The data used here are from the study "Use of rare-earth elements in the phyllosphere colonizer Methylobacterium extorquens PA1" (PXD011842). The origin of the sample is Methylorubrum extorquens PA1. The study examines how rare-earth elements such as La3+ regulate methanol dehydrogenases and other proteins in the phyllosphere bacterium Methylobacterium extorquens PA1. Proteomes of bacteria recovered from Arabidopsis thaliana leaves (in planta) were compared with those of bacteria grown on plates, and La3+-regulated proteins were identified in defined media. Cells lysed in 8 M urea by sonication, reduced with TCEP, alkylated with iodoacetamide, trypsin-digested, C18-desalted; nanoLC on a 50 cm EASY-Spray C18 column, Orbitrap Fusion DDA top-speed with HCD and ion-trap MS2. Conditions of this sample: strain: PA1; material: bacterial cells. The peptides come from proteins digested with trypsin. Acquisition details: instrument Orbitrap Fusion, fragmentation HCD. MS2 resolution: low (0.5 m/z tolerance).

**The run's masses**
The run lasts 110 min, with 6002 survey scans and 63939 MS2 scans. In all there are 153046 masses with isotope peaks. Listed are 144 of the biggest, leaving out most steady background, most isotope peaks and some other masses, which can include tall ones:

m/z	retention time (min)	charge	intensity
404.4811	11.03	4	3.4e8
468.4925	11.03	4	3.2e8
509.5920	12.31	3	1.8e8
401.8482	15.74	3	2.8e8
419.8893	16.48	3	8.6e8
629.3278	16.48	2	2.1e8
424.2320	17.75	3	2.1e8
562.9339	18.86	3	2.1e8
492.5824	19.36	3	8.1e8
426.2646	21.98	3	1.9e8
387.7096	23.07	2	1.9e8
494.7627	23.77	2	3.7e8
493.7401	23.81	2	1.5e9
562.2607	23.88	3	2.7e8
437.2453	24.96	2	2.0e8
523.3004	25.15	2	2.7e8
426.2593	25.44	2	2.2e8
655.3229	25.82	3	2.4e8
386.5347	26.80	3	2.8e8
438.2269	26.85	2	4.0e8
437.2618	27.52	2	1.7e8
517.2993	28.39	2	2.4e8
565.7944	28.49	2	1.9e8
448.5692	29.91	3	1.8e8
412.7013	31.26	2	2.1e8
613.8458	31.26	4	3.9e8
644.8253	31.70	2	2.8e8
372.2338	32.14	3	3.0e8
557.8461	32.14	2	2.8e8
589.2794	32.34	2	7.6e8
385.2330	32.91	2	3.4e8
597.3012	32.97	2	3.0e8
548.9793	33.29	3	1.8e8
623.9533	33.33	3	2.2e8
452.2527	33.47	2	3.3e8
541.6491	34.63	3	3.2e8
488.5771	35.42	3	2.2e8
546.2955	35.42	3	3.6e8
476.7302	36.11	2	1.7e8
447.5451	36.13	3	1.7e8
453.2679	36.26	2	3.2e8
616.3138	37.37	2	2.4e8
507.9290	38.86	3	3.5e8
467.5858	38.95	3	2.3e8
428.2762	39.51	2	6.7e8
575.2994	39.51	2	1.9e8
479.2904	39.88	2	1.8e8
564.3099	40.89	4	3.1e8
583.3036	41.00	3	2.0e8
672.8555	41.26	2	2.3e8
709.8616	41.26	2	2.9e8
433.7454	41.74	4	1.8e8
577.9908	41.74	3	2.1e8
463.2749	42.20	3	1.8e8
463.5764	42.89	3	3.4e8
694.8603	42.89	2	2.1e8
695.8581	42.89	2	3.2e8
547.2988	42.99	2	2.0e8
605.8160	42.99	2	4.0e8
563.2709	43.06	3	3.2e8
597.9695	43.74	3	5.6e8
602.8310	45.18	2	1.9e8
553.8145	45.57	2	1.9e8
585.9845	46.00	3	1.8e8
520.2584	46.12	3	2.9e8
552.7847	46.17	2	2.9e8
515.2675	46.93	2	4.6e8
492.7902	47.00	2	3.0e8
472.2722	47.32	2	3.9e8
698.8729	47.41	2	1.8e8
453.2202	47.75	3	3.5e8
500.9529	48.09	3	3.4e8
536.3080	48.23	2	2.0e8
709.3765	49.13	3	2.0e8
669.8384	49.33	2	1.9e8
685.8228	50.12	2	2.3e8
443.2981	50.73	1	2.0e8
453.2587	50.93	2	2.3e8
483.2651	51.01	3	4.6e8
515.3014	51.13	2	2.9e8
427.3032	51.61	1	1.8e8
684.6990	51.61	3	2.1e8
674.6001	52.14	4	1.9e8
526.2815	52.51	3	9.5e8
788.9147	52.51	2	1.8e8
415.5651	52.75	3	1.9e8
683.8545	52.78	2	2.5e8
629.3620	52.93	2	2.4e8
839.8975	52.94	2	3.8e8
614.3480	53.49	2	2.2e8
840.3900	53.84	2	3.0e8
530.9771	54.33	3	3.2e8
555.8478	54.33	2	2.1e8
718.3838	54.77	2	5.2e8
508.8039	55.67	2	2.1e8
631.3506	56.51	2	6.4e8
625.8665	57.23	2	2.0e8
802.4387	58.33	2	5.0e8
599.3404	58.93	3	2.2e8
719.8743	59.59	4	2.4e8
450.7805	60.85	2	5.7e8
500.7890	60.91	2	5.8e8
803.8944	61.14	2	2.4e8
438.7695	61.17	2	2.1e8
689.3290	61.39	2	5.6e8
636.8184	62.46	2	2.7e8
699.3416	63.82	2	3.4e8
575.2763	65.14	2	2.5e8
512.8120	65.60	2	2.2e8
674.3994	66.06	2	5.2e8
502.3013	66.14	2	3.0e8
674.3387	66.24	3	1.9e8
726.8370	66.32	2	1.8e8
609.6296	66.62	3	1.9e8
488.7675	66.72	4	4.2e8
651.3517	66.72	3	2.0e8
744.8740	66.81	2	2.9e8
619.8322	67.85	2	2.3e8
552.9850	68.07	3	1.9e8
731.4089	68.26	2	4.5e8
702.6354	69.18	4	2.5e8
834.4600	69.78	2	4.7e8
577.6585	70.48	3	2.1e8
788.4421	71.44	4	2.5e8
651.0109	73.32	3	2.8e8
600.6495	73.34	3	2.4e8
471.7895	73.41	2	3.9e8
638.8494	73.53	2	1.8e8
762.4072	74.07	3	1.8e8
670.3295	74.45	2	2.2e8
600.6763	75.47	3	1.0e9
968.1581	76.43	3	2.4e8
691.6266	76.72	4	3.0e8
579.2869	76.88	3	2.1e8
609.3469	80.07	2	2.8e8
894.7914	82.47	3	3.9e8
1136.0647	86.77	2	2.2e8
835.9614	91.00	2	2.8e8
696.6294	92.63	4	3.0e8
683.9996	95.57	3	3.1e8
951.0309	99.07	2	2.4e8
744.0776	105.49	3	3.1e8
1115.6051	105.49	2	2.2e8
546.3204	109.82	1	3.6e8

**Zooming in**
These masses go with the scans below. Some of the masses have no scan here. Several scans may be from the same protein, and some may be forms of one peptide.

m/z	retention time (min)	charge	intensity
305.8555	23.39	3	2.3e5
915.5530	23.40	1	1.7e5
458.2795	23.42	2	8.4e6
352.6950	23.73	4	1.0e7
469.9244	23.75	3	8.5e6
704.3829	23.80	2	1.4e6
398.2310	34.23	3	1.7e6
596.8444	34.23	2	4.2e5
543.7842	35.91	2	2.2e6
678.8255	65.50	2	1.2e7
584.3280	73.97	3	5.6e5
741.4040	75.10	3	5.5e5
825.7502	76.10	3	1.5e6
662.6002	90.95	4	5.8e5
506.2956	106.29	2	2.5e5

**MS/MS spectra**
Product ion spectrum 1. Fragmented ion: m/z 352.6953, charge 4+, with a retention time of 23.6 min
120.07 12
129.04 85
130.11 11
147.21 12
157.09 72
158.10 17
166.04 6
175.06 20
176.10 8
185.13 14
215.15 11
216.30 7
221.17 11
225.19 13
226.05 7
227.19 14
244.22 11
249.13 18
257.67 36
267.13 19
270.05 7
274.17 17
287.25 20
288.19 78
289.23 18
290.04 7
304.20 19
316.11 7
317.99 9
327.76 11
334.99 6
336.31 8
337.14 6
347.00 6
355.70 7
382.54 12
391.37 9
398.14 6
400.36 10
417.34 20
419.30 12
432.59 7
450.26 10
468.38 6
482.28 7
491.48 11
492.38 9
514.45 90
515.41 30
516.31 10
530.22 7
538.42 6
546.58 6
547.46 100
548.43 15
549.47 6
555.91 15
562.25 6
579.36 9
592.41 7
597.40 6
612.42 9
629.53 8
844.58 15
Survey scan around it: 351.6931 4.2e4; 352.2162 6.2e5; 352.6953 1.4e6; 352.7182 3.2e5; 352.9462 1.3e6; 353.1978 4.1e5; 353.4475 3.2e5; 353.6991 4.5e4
Fragment annotation: 175.06 (y1) | 288.19 (y2) | 417.34 (y3) | 514.45 (y4) | 257.67 (y4++) | 629.53 (y5) | 844.58 (y7) | 491.48 (y8++) | 555.91 (y9++) | 185.13 (b2) | 157.09 (a2 or y1-H2O) | 612.42 (y10++ or y5-NH3) | 515.41 (y4 M+1)
Best candidate: IALEHSKDPEIR
How sure: high, 99%
Source protein: DUF305 domain-containing protein (BK022_02260, A0A1S1P9T7, Methylorubrum extorquens)

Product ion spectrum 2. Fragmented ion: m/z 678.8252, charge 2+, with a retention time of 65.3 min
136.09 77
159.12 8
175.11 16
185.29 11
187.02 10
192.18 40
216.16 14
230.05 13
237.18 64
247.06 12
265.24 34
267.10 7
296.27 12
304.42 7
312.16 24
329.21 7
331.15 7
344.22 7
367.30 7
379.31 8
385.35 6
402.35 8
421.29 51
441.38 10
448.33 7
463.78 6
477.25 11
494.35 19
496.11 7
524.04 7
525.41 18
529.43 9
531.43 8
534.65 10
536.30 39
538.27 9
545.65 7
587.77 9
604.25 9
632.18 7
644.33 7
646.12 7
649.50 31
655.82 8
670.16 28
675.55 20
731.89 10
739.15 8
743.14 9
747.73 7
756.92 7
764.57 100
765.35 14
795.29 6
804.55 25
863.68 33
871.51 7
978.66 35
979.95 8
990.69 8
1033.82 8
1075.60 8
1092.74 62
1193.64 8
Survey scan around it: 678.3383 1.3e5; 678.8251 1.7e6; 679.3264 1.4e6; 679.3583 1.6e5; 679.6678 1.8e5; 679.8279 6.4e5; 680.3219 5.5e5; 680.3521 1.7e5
Fragment annotation: 175.11 (y1) | 421.29 (y3) | 536.30 (y4) | 649.50 (y5) | 764.57 (y6) | 863.68 (y7) | 978.66 (y8) | 1092.74 (y9) | 1193.64 (y10) | 265.24 (b2) | 379.31 (b3) | 494.35 (b4) | 1075.60 (y9-NH3) | 247.06 (b2-H2O) | 477.25 (b4-NH3) | 804.55 (b7-NH3) | 237.18 (a2) | 670.16 (p-H2O++)
Best candidate: YTNDVDLDFVR
How sure: high, 99%
Source protein: DUF305 domain-containing protein (BK022_02260, A0A1S1P9T7, Methylorubrum extorquens)

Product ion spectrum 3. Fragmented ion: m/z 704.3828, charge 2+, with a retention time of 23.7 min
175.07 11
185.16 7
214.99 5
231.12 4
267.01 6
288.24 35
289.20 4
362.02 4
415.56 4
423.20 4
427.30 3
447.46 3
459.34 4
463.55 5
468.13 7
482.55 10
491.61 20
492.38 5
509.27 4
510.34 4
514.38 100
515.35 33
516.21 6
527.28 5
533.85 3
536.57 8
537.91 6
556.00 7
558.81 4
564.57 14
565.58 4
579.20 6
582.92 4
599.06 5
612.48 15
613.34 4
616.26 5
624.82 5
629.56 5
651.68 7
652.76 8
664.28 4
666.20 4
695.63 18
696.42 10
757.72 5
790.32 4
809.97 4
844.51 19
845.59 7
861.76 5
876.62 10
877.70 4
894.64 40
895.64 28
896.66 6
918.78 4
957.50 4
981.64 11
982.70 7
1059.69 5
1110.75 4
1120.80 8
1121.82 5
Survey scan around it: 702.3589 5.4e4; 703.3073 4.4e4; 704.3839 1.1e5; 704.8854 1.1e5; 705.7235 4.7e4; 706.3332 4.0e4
Same neutral mass as scan 1, in a different charge state and at about the same time. Recurring here: scan 1's b2, y1, y2, y4, y5, y7 and y8++.
Fragment annotation: 175.07 (y1) | 288.24 (y2) | 514.38 (y4) | 629.56 (y5) | 844.51 (y7) | 981.64 (y8) | 491.61 (y8++) | 1110.75 (y9) | 185.16 (b2) | 427.30 (b4) | 564.57 (b5) | 894.64 (b8) | 1120.80 (b10) | 482.55 (y8-H2O++) | 876.62 (b8-H2O) | 536.57 (a5) | 612.48 (y10++ or y5-NH3) | 695.63 (p-H2O++) | 515.35 (y4 M+1) | 565.58 (b5 M+1) | 845.59 (y7 M+1) | 877.70 (b8-H2O M+1) | 895.64 (b8 M+1) | 982.70 (y8 M+1) | 1121.82 (b10 M+1)
Best candidate: IALEHSKDPEIR
How sure: high, 99%
Source protein: DUF305 domain-containing protein (BK022_02260, A0A1S1P9T7, Methylorubrum extorquens)

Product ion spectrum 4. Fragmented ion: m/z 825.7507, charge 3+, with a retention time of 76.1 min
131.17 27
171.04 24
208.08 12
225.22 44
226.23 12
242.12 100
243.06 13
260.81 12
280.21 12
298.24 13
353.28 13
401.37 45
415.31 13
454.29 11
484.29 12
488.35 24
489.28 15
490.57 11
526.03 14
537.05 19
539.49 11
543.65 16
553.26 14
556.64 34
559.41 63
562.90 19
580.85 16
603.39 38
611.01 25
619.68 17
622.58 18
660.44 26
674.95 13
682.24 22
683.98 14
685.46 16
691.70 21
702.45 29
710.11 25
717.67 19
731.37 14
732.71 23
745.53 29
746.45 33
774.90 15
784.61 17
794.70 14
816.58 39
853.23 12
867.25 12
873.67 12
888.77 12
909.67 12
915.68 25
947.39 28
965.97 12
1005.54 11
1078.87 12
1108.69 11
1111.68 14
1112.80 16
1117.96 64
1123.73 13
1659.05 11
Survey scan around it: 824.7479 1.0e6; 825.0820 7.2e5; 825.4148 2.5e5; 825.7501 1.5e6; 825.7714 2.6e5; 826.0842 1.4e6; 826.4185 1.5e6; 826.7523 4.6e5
Fragment annotation: 401.37 (y3) | 488.35 (y4) | 559.41 (y5) | 280.21 (y5++) | 745.53 (y6) | 816.58 (y7) | 915.68 (y8) | 1111.68 (y10) | 556.64 (y10++) | 794.70 (y14++) | 1659.05 (y15) | 947.39 (y17++) | 1117.96 (y20++) | 242.12 (b2) | 454.29 (b4) | 731.37 (b13++) | 1108.69 (y20-H2O++) | 225.22 (b2-NH3)
Best candidate: LQPDEPHAVYVDPVVAWASPER
How sure: high, 99%
Source protein: Peptide deformylase-like (def, A0A2N9AL92, Methylorubrum extorquens)

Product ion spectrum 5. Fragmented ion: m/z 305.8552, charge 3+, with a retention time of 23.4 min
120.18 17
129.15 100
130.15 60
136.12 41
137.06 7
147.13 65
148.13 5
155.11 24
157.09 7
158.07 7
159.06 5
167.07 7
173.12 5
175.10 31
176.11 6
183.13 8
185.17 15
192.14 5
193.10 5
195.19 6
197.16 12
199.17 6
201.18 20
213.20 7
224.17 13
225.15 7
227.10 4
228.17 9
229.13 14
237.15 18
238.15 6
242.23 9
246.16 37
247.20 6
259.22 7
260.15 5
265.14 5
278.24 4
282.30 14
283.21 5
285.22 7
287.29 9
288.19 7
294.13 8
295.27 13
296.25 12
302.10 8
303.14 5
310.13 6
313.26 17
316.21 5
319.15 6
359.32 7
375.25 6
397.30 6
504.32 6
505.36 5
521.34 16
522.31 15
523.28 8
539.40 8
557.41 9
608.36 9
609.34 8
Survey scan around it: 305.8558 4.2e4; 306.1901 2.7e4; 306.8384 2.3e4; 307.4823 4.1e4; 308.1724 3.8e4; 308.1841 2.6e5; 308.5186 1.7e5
Fragment annotation: 147.13 (y1) | 246.16 (y2) | 359.32 (y3) | 242.23 (b2) | 313.26 (b3) | 557.41 (b5) | 129.15 (y1-H2O) | 228.17 (y2-H2O) | 224.17 (b2-H2O) | 295.27 (b3-H2O) | 285.22 (a3)
Best candidate: KLAEDIVK
How sure: fairly high, 90%
Next best: KALEDLVK (very low, 5%)
Source protein: DUF305 domain-containing protein (BK022_02260, A0A1S1P9T7, Methylorubrum extorquens)

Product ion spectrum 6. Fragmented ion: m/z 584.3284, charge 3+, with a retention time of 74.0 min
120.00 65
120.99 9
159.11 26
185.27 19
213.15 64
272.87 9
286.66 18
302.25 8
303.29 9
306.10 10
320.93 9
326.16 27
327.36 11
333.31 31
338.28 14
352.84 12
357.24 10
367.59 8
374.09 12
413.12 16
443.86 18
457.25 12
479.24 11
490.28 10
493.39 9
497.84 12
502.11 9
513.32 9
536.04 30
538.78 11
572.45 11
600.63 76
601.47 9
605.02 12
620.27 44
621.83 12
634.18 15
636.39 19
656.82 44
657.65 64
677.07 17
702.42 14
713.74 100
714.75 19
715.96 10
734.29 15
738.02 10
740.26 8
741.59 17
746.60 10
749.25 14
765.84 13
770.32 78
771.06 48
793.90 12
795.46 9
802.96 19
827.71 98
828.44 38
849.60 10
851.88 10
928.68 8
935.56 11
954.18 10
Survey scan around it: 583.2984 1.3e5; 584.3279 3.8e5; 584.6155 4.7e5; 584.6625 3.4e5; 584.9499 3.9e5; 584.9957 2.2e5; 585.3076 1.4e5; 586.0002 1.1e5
Fragment annotation: 479.24 (y8++) | 536.04 (y9++) | 600.63 (y10++) | 656.82 (y11++) | 713.74 (y12++) | 770.32 (y13++) | 827.71 (y14++) | 213.15 (b2) | 326.16 (b3)
Best candidate: PDLLLELRSEEIPAR
How sure: fairly high, 85%
Next best: other (very low, 15%)
Source protein: Glycine--tRNA ligase beta subunit (glyS, B7KUK7, Methylorubrum extorquens)

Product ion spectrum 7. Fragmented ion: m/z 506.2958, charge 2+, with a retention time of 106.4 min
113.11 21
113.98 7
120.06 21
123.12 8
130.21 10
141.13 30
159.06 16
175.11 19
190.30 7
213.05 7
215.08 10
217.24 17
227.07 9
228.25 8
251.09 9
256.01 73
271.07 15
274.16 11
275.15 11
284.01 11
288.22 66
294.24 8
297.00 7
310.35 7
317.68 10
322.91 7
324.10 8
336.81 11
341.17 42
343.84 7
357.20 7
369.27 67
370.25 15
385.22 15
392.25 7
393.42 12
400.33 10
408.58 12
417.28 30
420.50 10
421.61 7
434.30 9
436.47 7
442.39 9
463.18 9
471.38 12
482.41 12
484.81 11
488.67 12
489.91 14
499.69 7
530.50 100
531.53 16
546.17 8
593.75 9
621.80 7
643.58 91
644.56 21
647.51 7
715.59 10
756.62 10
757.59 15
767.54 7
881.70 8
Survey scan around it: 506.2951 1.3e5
Fragment annotation: 175.11 (y1) | 288.22 (y2) | 417.28 (y3) | 530.50 (y4) | 643.58 (y5) | 756.62 (y6) | 436.47 (y7++) | 141.13 (b1) | 256.01 (b2) | 369.27 (b3) | 482.41 (b4) | 400.33 (y3-NH3) | 113.11 (a1) | 341.17 (a3) | 370.25 (b3 M+1) | 531.53 (y4 M+1) | 644.56 (y5 M+1)
Best candidate: (carb)-PDLLLELR
How sure: fairly high, 90%
Source protein: Glycine--tRNA ligase beta subunit (glyS, B7KUK7, Methylorubrum extorquens)

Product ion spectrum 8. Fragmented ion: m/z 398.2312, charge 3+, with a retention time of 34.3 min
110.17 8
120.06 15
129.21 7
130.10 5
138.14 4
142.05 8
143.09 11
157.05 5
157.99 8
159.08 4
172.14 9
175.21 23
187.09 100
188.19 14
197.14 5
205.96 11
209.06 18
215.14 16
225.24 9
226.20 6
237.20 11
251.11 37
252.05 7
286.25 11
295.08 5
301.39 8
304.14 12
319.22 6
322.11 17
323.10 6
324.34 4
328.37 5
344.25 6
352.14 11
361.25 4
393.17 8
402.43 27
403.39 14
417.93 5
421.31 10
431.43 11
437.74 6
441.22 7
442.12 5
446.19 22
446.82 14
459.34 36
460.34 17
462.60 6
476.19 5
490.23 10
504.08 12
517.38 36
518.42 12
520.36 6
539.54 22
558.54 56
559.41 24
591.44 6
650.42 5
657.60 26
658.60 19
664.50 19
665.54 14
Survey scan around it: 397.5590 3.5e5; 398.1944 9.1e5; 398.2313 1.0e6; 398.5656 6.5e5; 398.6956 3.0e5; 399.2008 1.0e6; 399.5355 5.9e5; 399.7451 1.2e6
Fragment annotation: 175.21 (y1) | 402.43 (y4) | 459.34 (y5) | 558.54 (y6) | 657.60 (y7) | 490.23 (y10++) | 187.09 (a2) | 215.14 (b2 or y2-NH3) | 110.17 (imm. H) | 559.41 (y6 M+1)
Best candidate: TLPSHVVGGIGR
How sure: high, 99%
Source protein: RsmB/NOP family class I SAM-dependent RNA methyltransferase (KEC54_03030, A0AAX3WGC5, Methylorubrum extorquens)

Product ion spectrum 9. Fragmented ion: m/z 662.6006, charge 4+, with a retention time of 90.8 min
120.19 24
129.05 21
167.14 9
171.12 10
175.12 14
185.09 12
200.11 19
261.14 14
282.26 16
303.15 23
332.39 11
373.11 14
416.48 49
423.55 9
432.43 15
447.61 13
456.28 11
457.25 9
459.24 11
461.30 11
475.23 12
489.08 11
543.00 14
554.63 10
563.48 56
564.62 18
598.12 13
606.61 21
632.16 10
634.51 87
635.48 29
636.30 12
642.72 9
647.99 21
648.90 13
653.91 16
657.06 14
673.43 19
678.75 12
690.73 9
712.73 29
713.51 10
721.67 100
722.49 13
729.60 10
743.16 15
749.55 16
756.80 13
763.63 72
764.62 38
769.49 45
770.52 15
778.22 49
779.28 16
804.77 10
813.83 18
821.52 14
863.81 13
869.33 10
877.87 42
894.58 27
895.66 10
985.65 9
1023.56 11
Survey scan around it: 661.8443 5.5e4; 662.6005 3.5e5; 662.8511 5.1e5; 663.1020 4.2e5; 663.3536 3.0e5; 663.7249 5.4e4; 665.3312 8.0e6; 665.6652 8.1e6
Fragment annotation: 175.12 (y1) | 303.15 (y2) | 416.48 (y3) | 563.48 (y4) | 634.51 (y5) | 763.63 (y6) | 894.58 (y7) | 769.49 (b7) | 606.61 (b11++) | 657.06 (b12++) | 721.67 (b13++) | 778.22 (b14++) | 813.83 (b15++) | 877.87 (b16++) | 120.19 (imm. F) | 564.62 (y4 M+1) | 635.48 (y5 M+1) | 764.62 (y6 M+1) | 770.52 (b7 M+1) | 895.66 (y7 M+1)
Best candidate: KLAEDIVKAQDTEIAQMEAFLQR
How sure: high, 99%
Source protein: DUF305 domain-containing protein (BK022_02260, A0A1S1P9T7, Methylorubrum extorquens)

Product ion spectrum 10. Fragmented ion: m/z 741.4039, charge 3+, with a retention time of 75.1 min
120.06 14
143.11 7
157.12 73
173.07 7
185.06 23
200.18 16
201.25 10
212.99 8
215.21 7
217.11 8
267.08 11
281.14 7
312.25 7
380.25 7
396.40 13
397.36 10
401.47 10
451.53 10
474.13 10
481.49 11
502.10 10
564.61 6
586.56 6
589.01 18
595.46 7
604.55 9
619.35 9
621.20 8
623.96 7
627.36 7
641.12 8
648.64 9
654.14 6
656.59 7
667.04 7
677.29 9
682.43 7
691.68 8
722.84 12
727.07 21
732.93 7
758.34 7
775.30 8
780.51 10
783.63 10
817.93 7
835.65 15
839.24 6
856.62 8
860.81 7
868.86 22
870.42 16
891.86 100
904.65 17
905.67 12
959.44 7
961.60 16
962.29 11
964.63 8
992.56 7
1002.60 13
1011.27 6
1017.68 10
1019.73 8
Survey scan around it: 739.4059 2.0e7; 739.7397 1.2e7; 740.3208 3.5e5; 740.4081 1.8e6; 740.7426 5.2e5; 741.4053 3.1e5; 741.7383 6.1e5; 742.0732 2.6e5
Fragment annotation: -
Best candidate: unknown

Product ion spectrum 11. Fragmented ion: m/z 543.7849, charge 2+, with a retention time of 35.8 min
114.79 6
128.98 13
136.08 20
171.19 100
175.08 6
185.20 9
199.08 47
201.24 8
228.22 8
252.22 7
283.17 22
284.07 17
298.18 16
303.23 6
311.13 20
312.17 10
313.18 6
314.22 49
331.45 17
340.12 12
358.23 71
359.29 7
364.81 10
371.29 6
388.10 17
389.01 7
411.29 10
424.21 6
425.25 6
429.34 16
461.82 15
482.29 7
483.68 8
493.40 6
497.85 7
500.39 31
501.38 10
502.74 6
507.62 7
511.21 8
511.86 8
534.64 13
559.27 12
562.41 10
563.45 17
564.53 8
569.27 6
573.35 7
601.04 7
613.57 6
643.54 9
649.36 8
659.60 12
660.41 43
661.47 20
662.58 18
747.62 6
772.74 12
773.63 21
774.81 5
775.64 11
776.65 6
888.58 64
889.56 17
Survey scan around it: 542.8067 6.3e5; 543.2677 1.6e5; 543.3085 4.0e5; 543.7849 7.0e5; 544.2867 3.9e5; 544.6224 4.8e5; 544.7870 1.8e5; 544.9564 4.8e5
Fragment annotation: 358.23 (y4) | 429.34 (y5) | 500.39 (y6) | 660.41 (y7) | 773.63 (y8) | 888.58 (y9) | 199.08 (b2) | 314.22 (b3) | 411.29 (y5-H2O) | 569.27 (b5-H2O) | 171.19 (a2) | 359.29 (y4 M+1) | 501.38 (y6 M+1) | 661.47 (y7 M+1) | 774.81 (y8 M+1) | 889.56 (y9 M+1)
Best candidate: VVDLC(cam)AAPGGK
How sure: high, 99%
Source protein: RsmB/NOP family class I SAM-dependent RNA methyltransferase (KEC54_03030, A0AAX3WGC5, Methylorubrum extorquens)

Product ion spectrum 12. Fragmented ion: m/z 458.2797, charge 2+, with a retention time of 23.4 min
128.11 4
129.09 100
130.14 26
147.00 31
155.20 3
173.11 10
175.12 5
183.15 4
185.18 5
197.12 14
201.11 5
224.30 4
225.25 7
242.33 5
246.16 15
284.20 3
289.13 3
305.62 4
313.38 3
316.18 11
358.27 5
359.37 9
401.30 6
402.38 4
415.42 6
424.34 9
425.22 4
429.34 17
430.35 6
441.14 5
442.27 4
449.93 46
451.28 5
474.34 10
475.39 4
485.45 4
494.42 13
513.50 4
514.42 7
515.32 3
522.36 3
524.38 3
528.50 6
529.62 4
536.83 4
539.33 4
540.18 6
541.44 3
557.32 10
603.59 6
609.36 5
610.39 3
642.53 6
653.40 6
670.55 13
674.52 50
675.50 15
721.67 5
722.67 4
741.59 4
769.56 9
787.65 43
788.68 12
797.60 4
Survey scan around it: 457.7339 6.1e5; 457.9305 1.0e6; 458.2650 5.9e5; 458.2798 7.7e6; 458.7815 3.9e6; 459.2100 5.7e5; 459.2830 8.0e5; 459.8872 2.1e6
The same neutral mass as scan 5, at another charge and at about the same time. Recurring here: that scan's b2, b3, b5, y1, y2 and y3.
Fragment annotation: 147.00 (y1) | 246.16 (y2) | 359.37 (y3) | 474.34 (y4) | 674.52 (y6) | 787.65 (y7) | 242.33 (b2) | 313.38 (b3) | 557.32 (b5) | 670.55 (b6) | 769.56 (b7) | 129.09 (y1-H2O) | 224.30 (b2-H2O) | 225.25 (b2-NH3) | 424.34 (b4-H2O) | 539.33 (b5-H2O) | 653.40 (b6-NH3) | 475.39 (y4 M+1) | 675.50 (y6 M+1) | 788.68 (y7 M+1)
Best candidate: KLAEDIVK
How sure: high, 99%
Source protein: DUF305 domain-containing protein (BK022_02260, A0A1S1P9T7, Methylorubrum extorquens)

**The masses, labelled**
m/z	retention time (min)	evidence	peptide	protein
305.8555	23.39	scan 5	KLAEDIVK	DUF305 domain-containing protein (A0A1S1P9T7)
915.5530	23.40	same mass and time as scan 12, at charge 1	KLAEDIVK	DUF305 domain-containing protein (A0A1S1P9T7)
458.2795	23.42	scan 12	KLAEDIVK	DUF305 domain-containing protein (A0A1S1P9T7)
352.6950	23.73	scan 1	IALEHSKDPEIR	DUF305 domain-containing protein (A0A1S1P9T7)
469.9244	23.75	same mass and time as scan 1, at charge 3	IALEHSKDPEIR	DUF305 domain-containing protein (A0A1S1P9T7)
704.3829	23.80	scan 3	IALEHSKDPEIR	DUF305 domain-containing protein (A0A1S1P9T7)
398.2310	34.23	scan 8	TLPSHVVGGIGR	RsmB/NOP family class I SAM-dependent RNA methyltransferase (A0AAX3WGC5)
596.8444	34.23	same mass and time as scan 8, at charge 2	TLPSHVVGGIGR	RsmB/NOP family class I SAM-dependent RNA methyltransferase (A0AAX3WGC5)
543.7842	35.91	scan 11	VVDLC(cam)AAPGGK	RsmB/NOP family class I SAM-dependent RNA methyltransferase (A0AAX3WGC5)
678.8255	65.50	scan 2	YTNDVDLDFVR	DUF305 domain-containing protein (A0A1S1P9T7)
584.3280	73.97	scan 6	PDLLLELRSEEIPAR	glyS
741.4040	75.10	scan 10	unknown	-
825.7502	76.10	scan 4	LQPDEPHAVYVDPVVAWASPER	def
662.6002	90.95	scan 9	KLAEDIVKAQDTEIAQMEAFLQR	DUF305 domain-containing protein (A0A1S1P9T7)
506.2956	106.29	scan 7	(carb)-PDLLLELR	glyS

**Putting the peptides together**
- Scans 1, 2, 3, 5, 9 and 12: 4 peptides of DUF305 domain-containing protein (BK022_02260, A0A1S1P9T7, Methylorubrum extorquens). These scans cover residues 62-72 and 87-121 of its 128 residues.
- Scans 6 and 7: 2 peptides of Glycine--tRNA ligase beta subunit (glyS, B7KUK7, Methylorubrum extorquens). These scans cover residues 2-16 of its 696 residues.
- Scans 8 and 11: 2 peptides of RsmB/NOP family class I SAM-dependent RNA methyltransferase (KEC54_03030, A0AAX3WGC5, Methylorubrum extorquens). These scans cover residues 261-271 and 427-438 of its 454 residues.